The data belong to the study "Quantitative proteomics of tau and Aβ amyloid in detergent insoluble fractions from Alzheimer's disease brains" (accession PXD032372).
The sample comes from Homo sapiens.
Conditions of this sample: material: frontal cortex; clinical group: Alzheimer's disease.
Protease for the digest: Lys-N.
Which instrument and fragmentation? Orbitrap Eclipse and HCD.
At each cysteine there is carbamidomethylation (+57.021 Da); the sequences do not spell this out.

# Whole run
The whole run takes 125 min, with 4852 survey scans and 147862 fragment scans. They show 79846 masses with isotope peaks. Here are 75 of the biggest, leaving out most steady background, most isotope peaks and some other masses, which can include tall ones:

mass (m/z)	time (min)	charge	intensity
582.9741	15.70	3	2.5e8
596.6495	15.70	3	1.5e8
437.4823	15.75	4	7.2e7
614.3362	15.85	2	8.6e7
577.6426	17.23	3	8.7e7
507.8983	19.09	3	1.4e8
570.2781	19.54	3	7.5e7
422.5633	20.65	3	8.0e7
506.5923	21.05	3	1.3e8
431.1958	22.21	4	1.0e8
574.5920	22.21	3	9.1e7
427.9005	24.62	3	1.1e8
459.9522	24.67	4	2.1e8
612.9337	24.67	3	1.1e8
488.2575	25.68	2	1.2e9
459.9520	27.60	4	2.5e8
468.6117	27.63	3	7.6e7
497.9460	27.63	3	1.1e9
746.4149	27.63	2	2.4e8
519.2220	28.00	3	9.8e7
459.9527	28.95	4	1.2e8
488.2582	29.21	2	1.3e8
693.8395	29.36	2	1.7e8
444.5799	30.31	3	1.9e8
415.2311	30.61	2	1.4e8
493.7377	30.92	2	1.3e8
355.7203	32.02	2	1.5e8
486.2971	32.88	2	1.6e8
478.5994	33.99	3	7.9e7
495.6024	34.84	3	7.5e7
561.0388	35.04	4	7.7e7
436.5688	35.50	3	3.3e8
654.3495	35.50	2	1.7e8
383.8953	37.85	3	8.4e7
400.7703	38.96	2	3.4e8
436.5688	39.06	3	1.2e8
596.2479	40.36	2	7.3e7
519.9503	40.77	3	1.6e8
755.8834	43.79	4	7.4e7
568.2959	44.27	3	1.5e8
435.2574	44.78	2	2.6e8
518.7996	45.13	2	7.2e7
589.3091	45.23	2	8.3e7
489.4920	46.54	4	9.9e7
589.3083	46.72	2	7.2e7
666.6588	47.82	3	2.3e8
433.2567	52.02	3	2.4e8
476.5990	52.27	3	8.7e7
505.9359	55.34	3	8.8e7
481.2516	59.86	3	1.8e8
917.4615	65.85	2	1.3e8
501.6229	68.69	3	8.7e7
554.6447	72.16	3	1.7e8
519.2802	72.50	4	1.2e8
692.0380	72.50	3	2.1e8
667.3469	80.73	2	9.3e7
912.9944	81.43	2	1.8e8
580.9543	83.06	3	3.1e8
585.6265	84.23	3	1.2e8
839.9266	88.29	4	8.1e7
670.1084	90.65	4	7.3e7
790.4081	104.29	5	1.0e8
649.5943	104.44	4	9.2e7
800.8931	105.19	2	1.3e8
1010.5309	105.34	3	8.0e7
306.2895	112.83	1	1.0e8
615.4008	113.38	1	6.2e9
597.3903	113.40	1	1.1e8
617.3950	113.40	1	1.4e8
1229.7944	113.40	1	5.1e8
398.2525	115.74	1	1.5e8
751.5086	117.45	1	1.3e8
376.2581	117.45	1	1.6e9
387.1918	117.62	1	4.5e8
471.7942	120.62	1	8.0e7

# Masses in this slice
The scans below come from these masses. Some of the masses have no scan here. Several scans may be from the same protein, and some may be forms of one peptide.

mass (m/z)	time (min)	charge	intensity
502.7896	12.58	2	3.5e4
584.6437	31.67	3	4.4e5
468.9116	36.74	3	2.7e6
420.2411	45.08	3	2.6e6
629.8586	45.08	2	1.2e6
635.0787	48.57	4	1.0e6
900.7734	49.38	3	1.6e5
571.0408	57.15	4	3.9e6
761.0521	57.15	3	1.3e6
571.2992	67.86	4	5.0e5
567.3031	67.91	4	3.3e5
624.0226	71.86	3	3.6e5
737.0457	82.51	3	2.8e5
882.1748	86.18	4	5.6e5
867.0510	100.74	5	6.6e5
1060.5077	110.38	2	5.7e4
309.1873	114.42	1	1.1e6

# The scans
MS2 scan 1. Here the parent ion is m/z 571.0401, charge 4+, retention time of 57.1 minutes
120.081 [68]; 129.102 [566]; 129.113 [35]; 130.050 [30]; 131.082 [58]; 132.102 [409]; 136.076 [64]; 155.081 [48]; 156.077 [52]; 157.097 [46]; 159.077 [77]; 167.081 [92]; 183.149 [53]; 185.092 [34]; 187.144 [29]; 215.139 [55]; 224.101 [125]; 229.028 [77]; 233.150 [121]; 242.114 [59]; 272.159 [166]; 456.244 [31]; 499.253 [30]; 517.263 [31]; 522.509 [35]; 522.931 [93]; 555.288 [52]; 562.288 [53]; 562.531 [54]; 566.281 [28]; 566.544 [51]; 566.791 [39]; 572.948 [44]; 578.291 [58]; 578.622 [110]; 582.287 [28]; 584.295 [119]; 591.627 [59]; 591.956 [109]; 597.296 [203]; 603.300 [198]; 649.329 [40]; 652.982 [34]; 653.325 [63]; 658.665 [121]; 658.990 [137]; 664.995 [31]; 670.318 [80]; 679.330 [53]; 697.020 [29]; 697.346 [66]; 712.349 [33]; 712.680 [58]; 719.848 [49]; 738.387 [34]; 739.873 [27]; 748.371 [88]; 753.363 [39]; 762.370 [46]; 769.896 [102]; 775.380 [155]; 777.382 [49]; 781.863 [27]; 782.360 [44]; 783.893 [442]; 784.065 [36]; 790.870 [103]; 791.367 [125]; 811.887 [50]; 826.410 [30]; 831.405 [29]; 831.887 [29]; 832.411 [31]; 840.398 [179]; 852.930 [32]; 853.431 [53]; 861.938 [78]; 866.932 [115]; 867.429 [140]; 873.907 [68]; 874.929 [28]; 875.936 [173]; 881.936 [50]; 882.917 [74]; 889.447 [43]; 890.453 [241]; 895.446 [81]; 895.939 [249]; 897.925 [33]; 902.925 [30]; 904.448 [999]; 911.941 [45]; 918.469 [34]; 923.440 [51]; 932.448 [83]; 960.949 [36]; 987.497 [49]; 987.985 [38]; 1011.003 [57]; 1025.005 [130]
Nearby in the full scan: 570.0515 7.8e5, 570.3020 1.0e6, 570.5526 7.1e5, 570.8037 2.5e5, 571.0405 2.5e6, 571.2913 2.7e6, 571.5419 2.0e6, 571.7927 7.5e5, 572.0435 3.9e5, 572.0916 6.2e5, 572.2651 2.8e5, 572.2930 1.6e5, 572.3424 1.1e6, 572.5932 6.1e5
Peak identities: 132.102 [y1 +L], 233.150 [y2 +T], 840.398 [y16²⁺], 748.371 [b12²⁺], 499.253 [b12³⁺], 783.893 [b13²⁺ +A], 522.931 [b13³⁺], 832.411 [b14²⁺ +P], 555.288 [b14³⁺], 875.936 [b15²⁺ +S], 584.295 [b15³⁺], 904.448 [b16²⁺ +G], 603.300 [b16³⁺], 1025.005 [b19²⁺ +PSG], 215.139 [y2-H2O], 272.159 [y3-H2O], 456.244 [y5-H2O], 697.346 [y8-H2O], 739.873 [b12-NH3²⁺], 775.380 [b13-NH3²⁺], 866.932 [b15-H2O²⁺], 867.429 [b15-NH3²⁺], 895.446 [b16-H2O²⁺], 895.939 [b16-NH3²⁺], 987.497 [b18-H2O²⁺], 987.985 [b18-NH3²⁺], 566.544 [parent-H2O⁴⁺], 566.791 [parent-NH3⁴⁺], 131.082 [internal GT-CO], 155.081 [internal GP], 157.097 [internal PS-CO], 159.077 [internal GT], 167.081 [internal PS-H2O], 185.092 [internal PS], 224.101 [internal PSG-H2O], 242.114 [internal PSG], 120.081 [imm F], 129.113 [imm R], 136.076 [imm Y]
Suggested sequence: KVAFRDCEGRYLAPSGPSGTL (0.90)

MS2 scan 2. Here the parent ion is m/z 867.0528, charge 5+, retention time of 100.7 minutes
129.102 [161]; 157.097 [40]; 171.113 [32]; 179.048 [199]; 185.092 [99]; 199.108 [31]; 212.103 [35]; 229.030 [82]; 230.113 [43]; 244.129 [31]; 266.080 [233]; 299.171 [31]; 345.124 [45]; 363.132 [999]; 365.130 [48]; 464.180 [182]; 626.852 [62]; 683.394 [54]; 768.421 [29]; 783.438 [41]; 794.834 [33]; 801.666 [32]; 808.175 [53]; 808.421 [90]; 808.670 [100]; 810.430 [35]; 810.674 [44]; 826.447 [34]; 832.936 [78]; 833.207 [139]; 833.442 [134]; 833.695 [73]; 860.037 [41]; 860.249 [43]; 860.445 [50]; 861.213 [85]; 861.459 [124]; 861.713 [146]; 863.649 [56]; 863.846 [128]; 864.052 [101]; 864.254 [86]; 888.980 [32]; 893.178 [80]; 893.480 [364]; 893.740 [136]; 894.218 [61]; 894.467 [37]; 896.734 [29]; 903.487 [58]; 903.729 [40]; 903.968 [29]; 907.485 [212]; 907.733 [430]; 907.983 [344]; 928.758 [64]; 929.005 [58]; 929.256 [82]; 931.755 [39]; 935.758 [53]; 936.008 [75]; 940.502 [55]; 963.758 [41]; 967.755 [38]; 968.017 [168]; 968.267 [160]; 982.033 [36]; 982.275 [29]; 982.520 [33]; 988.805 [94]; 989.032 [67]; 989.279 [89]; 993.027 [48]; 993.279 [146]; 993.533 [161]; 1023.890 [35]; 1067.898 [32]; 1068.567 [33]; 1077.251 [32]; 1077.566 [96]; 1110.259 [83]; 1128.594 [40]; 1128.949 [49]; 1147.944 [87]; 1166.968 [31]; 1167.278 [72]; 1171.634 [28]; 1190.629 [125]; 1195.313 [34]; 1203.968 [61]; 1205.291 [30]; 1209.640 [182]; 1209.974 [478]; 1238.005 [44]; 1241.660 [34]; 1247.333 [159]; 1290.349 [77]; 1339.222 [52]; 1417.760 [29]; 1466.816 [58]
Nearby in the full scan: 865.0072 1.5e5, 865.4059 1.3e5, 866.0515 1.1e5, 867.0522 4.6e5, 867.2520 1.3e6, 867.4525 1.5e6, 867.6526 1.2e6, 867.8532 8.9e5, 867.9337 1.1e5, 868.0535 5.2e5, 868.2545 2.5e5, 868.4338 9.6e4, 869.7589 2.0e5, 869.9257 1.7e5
Peak identities: 179.048 [y1 +C], 266.080 [y2 +S], 363.132 [y3 +P], 464.180 [y4 +T], 244.129 [b2 +KD], 626.852 [b12²⁺], 683.394 [b13²⁺ +L], 783.438 [b15²⁺ +AE], 1339.222 [b25²⁺], 1023.890 [b29³⁺], 1110.259 [b31³⁺ +CV], 1147.944 [b32³⁺ +L], 1190.629 [b33³⁺ +Q], 1209.640 [b34³⁺ +G], 1247.333 [b35³⁺ +L], 345.124 [y3-H2O], 863.649 [parent-NH3⁵⁺], 299.171 [internal LQG], 863.846 [parent-NH3⁵⁺ isotope], 864.052 [parent-NH3⁵⁺ 2nd isotope], 864.254 [parent-NH3⁵⁺ 3rd isotope], 1209.974 [b34³⁺ isotope]
Suggested sequence: KDISSALRVNPALAELNLRSNELGDVGVHCVLQGLQTPSC (0.90)

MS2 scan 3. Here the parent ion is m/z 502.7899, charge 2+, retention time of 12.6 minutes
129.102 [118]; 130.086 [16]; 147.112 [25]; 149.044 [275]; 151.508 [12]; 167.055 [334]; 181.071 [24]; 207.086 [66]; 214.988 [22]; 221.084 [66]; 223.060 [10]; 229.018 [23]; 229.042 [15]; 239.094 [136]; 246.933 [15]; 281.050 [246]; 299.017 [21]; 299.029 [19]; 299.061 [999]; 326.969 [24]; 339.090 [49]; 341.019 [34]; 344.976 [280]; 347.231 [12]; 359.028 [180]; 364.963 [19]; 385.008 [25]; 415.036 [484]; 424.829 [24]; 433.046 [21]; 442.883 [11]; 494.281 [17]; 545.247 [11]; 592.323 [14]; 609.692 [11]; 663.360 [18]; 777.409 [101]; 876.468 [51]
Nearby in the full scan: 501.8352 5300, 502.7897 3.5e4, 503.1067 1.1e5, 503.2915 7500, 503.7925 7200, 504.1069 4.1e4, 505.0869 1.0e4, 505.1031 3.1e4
Peak identities: 147.112 [y1 +K], 347.231 [y3 +SL], 592.323 [y6 +SAS], 663.360 [y7 +A], 777.409 [y8 +N], 876.468 [y9 +V], 129.102 [y1-H2O], 130.086 [y1-NH3], 494.281 [parent-NH3²⁺]
Suggested sequence: KVNASASSLK (0.90)

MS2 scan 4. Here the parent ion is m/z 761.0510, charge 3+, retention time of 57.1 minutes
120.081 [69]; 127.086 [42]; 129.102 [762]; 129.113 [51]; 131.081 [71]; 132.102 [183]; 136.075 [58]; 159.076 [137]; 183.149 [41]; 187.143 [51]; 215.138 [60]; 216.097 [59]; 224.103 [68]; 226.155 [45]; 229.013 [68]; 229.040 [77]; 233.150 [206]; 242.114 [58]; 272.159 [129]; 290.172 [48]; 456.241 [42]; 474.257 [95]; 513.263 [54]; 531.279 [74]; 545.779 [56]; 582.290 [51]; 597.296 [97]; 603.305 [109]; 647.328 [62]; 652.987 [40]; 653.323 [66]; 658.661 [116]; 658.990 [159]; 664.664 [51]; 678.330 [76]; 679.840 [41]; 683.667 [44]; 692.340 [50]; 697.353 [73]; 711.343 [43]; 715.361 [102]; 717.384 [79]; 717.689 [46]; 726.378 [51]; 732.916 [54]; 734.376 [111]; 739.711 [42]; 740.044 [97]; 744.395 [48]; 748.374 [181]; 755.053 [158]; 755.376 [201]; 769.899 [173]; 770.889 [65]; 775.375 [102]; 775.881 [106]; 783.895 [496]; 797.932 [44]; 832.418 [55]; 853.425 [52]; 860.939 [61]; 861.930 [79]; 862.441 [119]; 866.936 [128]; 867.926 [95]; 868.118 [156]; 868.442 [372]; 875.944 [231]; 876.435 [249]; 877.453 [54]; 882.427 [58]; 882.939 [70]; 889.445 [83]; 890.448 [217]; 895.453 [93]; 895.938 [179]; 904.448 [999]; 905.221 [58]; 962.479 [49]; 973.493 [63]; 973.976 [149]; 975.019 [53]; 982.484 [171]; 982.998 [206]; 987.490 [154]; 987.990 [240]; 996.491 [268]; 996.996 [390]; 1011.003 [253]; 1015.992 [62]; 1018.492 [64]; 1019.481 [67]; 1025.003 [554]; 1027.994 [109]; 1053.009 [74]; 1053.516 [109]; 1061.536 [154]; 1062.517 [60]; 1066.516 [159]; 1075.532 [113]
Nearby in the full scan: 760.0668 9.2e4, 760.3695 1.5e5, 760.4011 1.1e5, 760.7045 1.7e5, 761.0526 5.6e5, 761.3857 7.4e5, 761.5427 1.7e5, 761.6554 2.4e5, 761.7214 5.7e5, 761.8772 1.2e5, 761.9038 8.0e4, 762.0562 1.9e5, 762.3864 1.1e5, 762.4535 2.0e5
The same neutral mass as scan 1, at another charge and at about the same time. The peaks in common include that scan's b12²⁺, b13²⁺, b14²⁺, b15²⁺, b16²⁺, b19²⁺, y1 and y2.
Peak identities: 132.102 [y1 +L], 233.150 [y2 +T], 290.172 [y3 +G], 474.257 [y5 +PS], 531.279 [y6 +G], 715.361 [y8 +PS], 748.374 [b12²⁺], 783.895 [b13²⁺ +A], 832.418 [b14²⁺ +P], 875.944 [b15²⁺ +S], 904.448 [b16²⁺ +G], 996.491 [b18²⁺ +PS], 1025.003 [b19²⁺ +G], 1075.532 [b20²⁺ +T], 215.138 [y2-H2O], 272.159 [y3-H2O], 456.241 [y5-H2O], 513.263 [y6-H2O], 697.353 [y8-H2O], 1018.492 [y19-H2O²⁺], 775.375 [b13-NH3²⁺], 866.936 [b15-H2O²⁺], 895.453 [b16-H2O²⁺], 895.938 [b16-NH3²⁺], 987.490 [b18-H2O²⁺], 987.990 [b18-NH3²⁺], 1015.992 [b19-H2O²⁺], 1066.516 [b20-H2O²⁺], 755.053 [parent-H2O³⁺], 755.376 [parent-NH3³⁺], 131.081 [internal GT-CO], 159.076 [internal GT], 224.103 [internal PSG-H2O], 242.114 [internal PSG], 120.081 [imm F], 129.113 [imm R], 136.075 [imm Y], 775.881 [b13-NH3²⁺ isotope], 996.996 [b18²⁺ isotope]
Suggested sequence: KVAFRDCEGRYLAPSGPSGTL (0.90)

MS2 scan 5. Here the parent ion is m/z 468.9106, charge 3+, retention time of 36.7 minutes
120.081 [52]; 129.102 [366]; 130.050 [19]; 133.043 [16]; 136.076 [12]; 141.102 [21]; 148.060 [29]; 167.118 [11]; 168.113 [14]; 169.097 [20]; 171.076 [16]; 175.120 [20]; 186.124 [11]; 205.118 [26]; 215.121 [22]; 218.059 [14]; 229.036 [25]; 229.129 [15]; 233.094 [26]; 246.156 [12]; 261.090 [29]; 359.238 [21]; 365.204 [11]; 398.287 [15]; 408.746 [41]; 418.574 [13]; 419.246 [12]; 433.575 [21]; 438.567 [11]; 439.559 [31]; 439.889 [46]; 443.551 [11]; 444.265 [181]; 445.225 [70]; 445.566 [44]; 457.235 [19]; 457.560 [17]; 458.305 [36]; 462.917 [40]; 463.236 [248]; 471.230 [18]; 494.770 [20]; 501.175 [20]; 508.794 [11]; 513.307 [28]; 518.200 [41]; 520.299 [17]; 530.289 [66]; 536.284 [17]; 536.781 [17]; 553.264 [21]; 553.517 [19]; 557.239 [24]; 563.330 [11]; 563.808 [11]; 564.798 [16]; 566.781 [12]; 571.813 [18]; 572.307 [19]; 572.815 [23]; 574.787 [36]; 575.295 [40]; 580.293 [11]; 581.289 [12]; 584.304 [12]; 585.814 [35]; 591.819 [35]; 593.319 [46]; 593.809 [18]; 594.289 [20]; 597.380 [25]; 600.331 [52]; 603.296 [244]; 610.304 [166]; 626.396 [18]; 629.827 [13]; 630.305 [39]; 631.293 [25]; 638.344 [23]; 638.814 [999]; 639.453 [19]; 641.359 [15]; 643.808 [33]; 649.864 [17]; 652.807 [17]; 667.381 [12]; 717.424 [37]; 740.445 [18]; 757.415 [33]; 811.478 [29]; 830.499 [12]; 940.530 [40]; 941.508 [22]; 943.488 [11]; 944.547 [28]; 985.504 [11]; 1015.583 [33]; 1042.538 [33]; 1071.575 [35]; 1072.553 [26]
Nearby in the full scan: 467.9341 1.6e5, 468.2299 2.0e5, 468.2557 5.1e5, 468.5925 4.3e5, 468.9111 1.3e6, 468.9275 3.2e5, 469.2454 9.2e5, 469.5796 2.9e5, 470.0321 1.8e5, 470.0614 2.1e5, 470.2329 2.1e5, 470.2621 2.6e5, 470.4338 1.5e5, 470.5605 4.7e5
Peak identities: 246.156 [y2 +RA], 359.238 [y3 +L], 458.305 [y4 +V], 444.265 [y7²⁺ +LCR], 530.289 [y9²⁺ +GD], 610.304 [y10²⁺ +C], 638.814 [y11²⁺ +G], 186.124 [b2 +KG], 518.200 [b5 +CGD], 631.293 [b6 +L], 580.293 [b10²⁺], 229.129 [y2-NH3], 597.380 [y5-NH3], 757.415 [y6-NH3], 1042.538 [y9-NH3], 630.305 [y11-NH3²⁺], 168.113 [b2-H2O], 169.097 [b2-NH3], 501.175 [b5-NH3], 462.917 [parent-H2O³⁺], 463.236 [parent-NH3³⁺], 218.059 [internal GC], 133.043 [imm C(cam)]
Suggested sequence: KGCGDLCRVLRA (0.99)

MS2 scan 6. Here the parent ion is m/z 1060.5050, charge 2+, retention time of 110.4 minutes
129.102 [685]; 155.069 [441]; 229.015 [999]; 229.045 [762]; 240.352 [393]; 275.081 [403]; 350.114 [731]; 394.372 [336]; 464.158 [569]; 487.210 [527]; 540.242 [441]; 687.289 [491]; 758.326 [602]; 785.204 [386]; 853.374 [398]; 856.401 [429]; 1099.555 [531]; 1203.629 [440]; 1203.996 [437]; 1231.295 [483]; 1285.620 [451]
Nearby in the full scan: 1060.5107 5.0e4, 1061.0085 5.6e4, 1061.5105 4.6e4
Peak identities: 350.114 [y3 +CGN], 464.158 [y4 +N], 487.210 [b5], 687.289 [b7 +AE], 758.326 [b8 +A], 540.242 [b6-H2O]
Suggested sequence: [+42.0106]-TANGTAEAVQIQFGLINCGN (0.90)

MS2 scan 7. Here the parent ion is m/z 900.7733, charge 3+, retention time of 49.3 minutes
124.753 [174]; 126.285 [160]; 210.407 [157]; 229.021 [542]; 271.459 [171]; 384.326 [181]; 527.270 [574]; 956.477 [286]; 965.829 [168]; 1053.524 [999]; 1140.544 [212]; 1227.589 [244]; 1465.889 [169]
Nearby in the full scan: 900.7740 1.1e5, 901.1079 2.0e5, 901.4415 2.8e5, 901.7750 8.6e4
Peak identities: 956.477 [y9], 1053.524 [y10 +P], 527.270 [y10²⁺], 1140.544 [y11 +S], 1227.589 [y12 +S]
Suggested sequence: KQAEDTISNASSQLSSPPTSPQSSPR (0.60); anything else (0.40)

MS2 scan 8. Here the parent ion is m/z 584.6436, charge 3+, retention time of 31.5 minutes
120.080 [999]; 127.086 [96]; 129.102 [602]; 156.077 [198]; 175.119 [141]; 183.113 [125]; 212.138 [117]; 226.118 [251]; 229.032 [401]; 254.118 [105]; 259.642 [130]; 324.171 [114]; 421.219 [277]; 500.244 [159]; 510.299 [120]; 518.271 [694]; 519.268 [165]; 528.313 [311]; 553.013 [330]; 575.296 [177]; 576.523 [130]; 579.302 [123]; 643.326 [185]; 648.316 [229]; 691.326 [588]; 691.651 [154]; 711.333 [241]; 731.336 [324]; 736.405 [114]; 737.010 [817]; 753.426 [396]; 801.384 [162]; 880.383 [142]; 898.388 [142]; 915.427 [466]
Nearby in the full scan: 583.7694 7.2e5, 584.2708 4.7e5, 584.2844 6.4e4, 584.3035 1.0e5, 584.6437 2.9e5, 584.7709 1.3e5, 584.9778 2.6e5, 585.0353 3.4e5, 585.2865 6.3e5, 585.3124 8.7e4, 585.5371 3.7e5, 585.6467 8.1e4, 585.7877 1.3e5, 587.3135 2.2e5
Peak identities: 156.077 [y1 +H], 324.171 [y3 +PA], 421.219 [y4 +P], 518.271 [y5 +P], 259.642 [y5²⁺], 528.313 [b5], 753.426 [b7 +PQ], 183.113 [b2-NH3], 510.299 [b5-H2O], 736.405 [b7-NH3]
Suggested sequence: KAQSLPQPQQQPPPAH (0.90)

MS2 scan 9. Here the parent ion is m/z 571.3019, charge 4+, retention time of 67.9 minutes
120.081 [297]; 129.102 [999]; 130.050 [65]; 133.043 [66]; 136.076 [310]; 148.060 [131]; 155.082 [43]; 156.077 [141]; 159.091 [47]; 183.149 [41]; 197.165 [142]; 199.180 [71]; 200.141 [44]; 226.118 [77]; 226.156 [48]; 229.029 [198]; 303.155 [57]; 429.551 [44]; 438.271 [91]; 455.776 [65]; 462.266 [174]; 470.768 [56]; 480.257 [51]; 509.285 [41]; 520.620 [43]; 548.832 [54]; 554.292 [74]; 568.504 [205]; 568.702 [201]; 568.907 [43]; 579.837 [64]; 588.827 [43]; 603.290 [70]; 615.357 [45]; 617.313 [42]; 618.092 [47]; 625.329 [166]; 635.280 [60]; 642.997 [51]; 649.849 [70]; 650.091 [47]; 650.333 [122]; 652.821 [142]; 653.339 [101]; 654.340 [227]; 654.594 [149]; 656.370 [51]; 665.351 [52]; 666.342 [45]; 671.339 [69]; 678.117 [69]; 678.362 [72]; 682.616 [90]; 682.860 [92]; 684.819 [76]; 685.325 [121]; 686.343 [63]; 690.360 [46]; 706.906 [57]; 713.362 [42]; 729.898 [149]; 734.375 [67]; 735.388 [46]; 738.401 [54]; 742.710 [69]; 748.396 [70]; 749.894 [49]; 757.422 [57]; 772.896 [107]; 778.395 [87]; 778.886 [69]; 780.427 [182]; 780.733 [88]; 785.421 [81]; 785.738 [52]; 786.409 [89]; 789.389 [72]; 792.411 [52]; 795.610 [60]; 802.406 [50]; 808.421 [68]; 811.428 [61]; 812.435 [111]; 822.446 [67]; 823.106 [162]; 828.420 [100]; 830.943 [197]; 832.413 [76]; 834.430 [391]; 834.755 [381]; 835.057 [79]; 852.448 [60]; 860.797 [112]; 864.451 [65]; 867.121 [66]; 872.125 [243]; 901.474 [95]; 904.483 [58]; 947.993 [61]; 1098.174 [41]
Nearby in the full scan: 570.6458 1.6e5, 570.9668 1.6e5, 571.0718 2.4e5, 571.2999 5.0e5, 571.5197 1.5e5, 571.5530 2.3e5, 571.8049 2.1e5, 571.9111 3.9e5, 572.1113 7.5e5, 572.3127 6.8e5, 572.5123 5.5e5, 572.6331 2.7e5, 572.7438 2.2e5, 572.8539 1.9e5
Peak identities: 462.266 [y4], 625.329 [y5 +Y], 738.401 [y6 +I], 852.448 [y7 +N], 588.827 [y10²⁺ +PQV], 822.446 [b7], 666.342 [b11²⁺], 772.896 [b13²⁺ +VN], 834.430 [y7-H2O], 136.076 [imm Y], 159.091 [imm W]
Suggested sequence: KWSVHIAM[+15.9949]HPQVNIYSVTR (0.85); anything else (0.15)

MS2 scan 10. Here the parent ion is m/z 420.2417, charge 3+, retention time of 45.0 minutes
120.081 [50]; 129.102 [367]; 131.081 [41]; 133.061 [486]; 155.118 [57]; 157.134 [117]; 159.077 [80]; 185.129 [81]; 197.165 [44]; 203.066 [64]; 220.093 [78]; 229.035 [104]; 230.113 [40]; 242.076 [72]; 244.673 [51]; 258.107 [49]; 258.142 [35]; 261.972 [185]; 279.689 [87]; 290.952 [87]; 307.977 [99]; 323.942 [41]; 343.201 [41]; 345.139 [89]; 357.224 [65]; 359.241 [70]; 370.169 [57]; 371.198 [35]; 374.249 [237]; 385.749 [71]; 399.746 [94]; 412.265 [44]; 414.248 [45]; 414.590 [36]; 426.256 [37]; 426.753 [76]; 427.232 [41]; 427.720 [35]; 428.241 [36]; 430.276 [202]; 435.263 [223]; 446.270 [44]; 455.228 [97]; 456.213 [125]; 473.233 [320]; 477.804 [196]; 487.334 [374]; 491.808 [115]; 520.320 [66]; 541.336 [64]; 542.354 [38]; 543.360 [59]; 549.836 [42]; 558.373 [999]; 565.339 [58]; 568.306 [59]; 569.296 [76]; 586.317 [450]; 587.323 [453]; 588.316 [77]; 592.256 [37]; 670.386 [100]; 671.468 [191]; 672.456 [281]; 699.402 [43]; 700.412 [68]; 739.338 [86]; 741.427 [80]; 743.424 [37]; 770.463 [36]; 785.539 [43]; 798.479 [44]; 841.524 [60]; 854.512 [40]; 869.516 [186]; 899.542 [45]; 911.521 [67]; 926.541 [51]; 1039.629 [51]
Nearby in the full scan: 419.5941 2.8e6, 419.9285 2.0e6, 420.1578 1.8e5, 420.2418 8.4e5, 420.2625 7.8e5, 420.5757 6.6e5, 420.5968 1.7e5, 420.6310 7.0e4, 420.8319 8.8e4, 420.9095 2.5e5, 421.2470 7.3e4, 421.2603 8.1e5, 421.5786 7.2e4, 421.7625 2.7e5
Peak identities: 133.061 [y1 +N], 220.093 [y2 +S], 343.201 [b6²⁺], 798.479 [b7 +L], 399.746 [b7²⁺], 869.516 [b8 +A], 435.263 [b8²⁺], 491.808 [b9²⁺ +L], 1039.629 [b10 +G], 520.320 [b10²⁺], 203.066 [y2-NH3], 426.256 [b8-H2O²⁺], 426.753 [b8-NH3²⁺], 841.524 [a8]
Suggested sequence: KASLRELALGSN (0.99)
Probable second peptide in the scan: KSAADIIALARK, charge 3, m/z 419.59; its peaks: 374.249 [y3], 473.233 [b5], 487.334 [y4], 558.373 [y5], 586.317 [b6], 699.402 [b7]

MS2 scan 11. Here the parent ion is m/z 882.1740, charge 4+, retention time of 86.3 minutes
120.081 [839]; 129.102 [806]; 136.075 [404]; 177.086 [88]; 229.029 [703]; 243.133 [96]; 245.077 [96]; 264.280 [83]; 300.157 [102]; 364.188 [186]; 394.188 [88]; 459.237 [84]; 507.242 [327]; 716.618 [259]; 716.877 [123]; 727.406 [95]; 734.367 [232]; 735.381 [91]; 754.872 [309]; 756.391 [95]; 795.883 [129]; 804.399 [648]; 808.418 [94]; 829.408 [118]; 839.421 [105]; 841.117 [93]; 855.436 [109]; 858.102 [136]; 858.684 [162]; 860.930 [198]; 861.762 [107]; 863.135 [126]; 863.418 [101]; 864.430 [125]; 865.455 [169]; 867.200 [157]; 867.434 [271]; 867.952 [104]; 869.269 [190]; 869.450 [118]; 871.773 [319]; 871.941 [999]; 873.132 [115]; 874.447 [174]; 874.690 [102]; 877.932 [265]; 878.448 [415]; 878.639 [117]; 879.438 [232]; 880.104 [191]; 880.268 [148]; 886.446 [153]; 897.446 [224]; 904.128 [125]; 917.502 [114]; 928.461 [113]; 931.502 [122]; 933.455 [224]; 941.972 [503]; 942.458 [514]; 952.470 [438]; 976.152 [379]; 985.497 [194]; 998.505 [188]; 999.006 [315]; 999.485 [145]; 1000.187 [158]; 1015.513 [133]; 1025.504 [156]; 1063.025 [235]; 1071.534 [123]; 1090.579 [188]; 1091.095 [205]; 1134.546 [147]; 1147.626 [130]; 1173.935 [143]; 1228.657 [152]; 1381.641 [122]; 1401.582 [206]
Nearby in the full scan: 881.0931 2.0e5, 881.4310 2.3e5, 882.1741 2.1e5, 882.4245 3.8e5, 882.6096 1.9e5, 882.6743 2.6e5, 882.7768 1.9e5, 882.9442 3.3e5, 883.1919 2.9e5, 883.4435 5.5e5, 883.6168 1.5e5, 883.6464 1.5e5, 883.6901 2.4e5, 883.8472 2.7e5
Peak identities: 177.086 [y2 +TG], 507.242 [y5 +KDS], 734.367 [y7 +NI], 897.446 [y8 +Y], 1025.504 [y10 +GA], 754.872 [b14²⁺], 804.399 [b15²⁺ +V], 877.932 [b16²⁺ +F], 941.972 [b17²⁺ +Q], 998.505 [b18²⁺ +L], 1063.025 [b19²⁺ +E], 879.438 [y8-H2O], 795.883 [b15-NH3²⁺], 933.455 [b17-NH3²⁺], 300.157 [internal LDA], 120.081 [imm F], 136.075 [imm Y], 999.006 [b18²⁺ isotope]
Suggested sequence: KVTGTLDANRSSYDVFQLEFNDGAYNIKDSTG (0.90)

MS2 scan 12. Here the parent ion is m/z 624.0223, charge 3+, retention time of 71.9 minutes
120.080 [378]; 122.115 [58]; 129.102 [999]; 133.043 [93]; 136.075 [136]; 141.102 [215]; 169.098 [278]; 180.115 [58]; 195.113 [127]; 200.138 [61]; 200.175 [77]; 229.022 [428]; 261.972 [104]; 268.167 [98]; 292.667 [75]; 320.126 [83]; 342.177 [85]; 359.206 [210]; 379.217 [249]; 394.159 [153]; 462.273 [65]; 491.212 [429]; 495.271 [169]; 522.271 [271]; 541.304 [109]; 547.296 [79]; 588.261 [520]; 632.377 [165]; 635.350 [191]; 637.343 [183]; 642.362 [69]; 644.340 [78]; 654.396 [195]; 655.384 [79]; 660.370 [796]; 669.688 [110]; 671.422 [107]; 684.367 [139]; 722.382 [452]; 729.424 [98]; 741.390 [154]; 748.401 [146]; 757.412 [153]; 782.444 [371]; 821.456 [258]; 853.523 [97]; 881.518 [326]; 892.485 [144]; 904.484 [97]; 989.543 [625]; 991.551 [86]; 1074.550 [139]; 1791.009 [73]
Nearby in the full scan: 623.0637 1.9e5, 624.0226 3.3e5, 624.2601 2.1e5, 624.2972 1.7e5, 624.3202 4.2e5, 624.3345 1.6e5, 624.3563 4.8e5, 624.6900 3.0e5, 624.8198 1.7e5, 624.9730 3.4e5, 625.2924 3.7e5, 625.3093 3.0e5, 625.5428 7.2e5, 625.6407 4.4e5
Peak identities: 359.206 [y3 +PSR], 522.271 [y4 +Y], 635.350 [y5 +L], 722.382 [y6 +S], 821.456 [y7 +V], 892.485 [y8 +A], 989.543 [y9 +P], 495.271 [y9²⁺], 541.304 [b5], 654.396 [b6 +L], 782.444 [b7 +Q], 881.518 [b8 +V], 342.177 [y3-NH3], 853.523 [a8], 268.167 [internal VPA], 136.075 [imm Y]
Suggested sequence: KINQGLQVPAVSLYPSR (0.99)

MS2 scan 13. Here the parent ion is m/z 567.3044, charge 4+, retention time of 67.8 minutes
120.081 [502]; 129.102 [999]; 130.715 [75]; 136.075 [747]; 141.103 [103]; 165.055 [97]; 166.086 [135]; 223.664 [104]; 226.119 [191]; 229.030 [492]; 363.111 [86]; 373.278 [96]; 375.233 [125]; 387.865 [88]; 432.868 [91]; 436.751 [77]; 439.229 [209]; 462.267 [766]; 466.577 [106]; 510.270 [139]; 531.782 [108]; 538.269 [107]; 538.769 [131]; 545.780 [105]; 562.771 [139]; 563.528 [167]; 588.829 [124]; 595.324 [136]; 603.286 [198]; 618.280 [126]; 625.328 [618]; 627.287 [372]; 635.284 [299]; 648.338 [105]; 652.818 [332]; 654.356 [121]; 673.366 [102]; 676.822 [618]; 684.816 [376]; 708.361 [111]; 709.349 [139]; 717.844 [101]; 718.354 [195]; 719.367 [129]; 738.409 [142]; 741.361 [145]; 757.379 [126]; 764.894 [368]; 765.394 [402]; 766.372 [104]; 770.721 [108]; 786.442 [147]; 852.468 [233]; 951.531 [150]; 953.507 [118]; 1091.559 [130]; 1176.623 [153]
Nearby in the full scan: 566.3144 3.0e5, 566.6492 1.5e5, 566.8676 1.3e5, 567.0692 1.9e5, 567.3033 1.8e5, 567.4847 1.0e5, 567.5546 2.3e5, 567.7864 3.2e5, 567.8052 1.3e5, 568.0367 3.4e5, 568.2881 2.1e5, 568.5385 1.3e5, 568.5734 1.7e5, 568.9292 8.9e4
Against scan 9, this peptide measures about 15.99 Da lighter. Shared peaks include scan 9's y4, y5, y6 and y10²⁺. Moved by the same mass, divided by the ion's charge: scan 9's b13²⁺ to 764.894.
Peak identities: 375.233 [y3 +VTR], 462.267 [y4 +S], 625.328 [y5 +Y], 738.409 [y6 +I], 852.468 [y7 +N], 951.531 [y8 +V], 1176.623 [y10 +PQ], 588.829 [y10²⁺], 953.507 [b8], 545.780 [b9²⁺ +H], 439.229 [b11³⁺ +PQ], 764.894 [b13²⁺ +VN], 510.270 [b13³⁺], 531.782 [y9-NH3²⁺], 648.338 [y11-H2O²⁺], 136.075 [imm Y], 765.394 [b13²⁺ isotope]
Suggested sequence: KWSVHIAMHPQVNIYSVTR (0.90)

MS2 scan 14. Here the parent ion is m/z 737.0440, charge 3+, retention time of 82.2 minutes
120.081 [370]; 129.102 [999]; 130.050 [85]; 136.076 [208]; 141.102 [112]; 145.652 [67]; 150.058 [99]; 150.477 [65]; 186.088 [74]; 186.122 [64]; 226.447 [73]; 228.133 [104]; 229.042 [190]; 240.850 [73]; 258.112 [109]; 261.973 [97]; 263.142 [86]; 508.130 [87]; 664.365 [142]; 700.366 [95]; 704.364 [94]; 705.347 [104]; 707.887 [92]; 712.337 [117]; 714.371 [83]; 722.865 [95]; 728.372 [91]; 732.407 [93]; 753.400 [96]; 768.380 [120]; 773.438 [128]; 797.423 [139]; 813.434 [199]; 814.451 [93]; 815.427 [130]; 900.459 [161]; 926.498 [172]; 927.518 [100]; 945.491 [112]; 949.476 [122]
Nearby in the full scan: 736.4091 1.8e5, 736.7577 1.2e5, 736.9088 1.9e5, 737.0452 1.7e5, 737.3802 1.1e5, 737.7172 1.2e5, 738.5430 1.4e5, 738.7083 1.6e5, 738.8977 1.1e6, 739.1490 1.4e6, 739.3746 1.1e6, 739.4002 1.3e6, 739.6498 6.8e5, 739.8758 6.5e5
Peak identities: 150.058 [y1 +M], 263.142 [y2 +L], 129.102 [b2²⁺ +KK], 186.122 [b3²⁺ +N], 900.459 [b18²⁺], 120.081 [imm F]
Suggested sequence: KKNGQLAASVETAGDSELFLM (0.90)

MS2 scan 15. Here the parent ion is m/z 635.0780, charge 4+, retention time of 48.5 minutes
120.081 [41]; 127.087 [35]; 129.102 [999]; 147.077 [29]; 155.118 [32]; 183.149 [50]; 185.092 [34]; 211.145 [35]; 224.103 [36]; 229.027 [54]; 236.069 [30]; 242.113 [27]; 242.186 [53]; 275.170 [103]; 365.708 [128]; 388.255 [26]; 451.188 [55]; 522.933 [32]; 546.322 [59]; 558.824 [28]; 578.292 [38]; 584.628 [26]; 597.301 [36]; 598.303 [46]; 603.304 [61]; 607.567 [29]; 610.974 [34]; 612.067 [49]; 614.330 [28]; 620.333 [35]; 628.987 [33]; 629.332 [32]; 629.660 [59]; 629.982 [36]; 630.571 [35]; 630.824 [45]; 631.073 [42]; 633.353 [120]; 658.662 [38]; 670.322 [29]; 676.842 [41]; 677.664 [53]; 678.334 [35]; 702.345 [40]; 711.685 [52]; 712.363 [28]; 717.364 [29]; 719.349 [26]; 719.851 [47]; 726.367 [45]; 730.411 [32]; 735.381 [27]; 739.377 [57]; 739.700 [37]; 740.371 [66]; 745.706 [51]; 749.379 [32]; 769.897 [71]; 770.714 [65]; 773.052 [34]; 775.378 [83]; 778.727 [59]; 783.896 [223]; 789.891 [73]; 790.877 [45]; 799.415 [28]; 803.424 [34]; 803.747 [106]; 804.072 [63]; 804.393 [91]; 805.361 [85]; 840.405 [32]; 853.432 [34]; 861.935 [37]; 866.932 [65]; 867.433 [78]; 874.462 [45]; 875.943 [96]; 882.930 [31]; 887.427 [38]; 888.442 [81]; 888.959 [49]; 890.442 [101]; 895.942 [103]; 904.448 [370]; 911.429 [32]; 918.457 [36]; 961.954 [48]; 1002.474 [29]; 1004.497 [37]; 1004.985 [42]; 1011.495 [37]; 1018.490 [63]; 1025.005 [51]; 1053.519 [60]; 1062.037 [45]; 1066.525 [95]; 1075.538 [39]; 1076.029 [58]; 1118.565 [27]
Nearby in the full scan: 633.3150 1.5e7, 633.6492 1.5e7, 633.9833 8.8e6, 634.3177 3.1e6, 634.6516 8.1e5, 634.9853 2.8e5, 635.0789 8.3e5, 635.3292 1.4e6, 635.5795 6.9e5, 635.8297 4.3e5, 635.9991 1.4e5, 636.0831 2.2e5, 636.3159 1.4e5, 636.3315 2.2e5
Relative to scan 1, the neutral mass is about 256.15 Da heavier. The peaks in common include that scan's b13²⁺, b13³⁺, b15²⁺, b16²⁺, b16³⁺ and b19²⁺. Shifted by that mass: scan 1's y1 to 388.255 (y4 here).
Peak identities: 147.077 [y2 +AG], 275.170 [y3 +K], 388.255 [y4 +L], 546.322 [y6 +GT], 633.353 [y7 +S], 730.411 [y8 +P], 365.708 [y8²⁺], 874.462 [y10 +SG], 770.714 [y22³⁺], 578.292 [y22⁴⁺], 803.747 [y23³⁺ +V], 783.896 [b13²⁺], 522.933 [b13³⁺], 875.943 [b15²⁺ +PS], 904.448 [b16²⁺ +G], 603.304 [b16³⁺], 1025.005 [b19²⁺ +PSG], 1075.538 [b20²⁺ +T], 717.364 [b20³⁺], 211.145 [b2-NH3], 739.377 [b12-H2O²⁺], 775.378 [b13-NH3²⁺], 866.932 [b15-H2O²⁺], 867.433 [b15-NH3²⁺], 895.942 [b16-NH3²⁺], 1066.525 [b20-H2O²⁺], 630.571 [parent-H2O⁴⁺], 630.824 [parent-NH3⁴⁺], 224.103 [internal PSG-H2O], 242.113 [internal PSG], 120.081 [imm F], 631.073 [parent-NH3⁴⁺ isotope]
Suggested sequence: KVAFRDCEGRYLAPSGPSGTLKAG (0.99)

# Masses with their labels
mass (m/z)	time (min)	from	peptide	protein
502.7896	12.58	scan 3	KVNASASSLK	FSCN1
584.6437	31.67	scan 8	KAQSLPQPQQQPPPAH	RAPGEF2
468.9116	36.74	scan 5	KGCGDLCRVLRA	RNH1
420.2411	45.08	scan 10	KASLRELALGSN	RNH1
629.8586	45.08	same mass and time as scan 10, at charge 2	KASLRELALGSN	RNH1
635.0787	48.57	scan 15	KVAFRDCEGRYLAPSGPSGTLKAG	FSCN1
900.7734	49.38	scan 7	KQAEDTISNASSQLSSPPTSPQSSPR (uncertain)	RAPGEF2, if the peptide is right
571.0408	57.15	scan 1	KVAFRDCEGRYLAPSGPSGTL	FSCN1
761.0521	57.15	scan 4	KVAFRDCEGRYLAPSGPSGTL	FSCN1
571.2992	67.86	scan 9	KWSVHIAM[+15.9949]HPQVNIYSVTR	FSCN1
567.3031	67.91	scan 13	KWSVHIAMHPQVNIYSVTR	FSCN1
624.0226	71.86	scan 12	KINQGLQVPAVSLYPSR	RAPGEF2
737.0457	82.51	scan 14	KKNGQLAASVETAGDSELFLM	FSCN1
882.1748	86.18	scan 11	KVTGTLDANRSSYDVFQLEFNDGAYNIKDSTG	FSCN1
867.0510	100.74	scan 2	KDISSALRVNPALAELNLRSNELGDVGVHCVLQGLQTPSC	RNH1
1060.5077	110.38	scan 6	[+42.0106]-TANGTAEAVQIQFGLINCGN	FSCN1
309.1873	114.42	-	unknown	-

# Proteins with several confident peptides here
- Scans 1, 3, 4, 6, 9, 11, 13, 14 and 15: 7 peptides of Fascin (FSCN1, Q16658). These scans cover residues 2-21, 32-41, 131-149, 220-243, 358-378 and 399-430 of its 493 residues.
- Scans 2, 5 and 10: 3 peptides of Ribonuclease inhibitor (RNH1, P13489). These scans cover residues 46-85, 226-237 and 271-282 of its 461 residues.
- Scans 8 and 12: 2 peptides of Rap guanine nucleotide exchange factor 2 (RAPGEF2, Q9Y4G8). These scans cover residues 1033-1065 of its 1499 residues. Scan 7 may belong here too.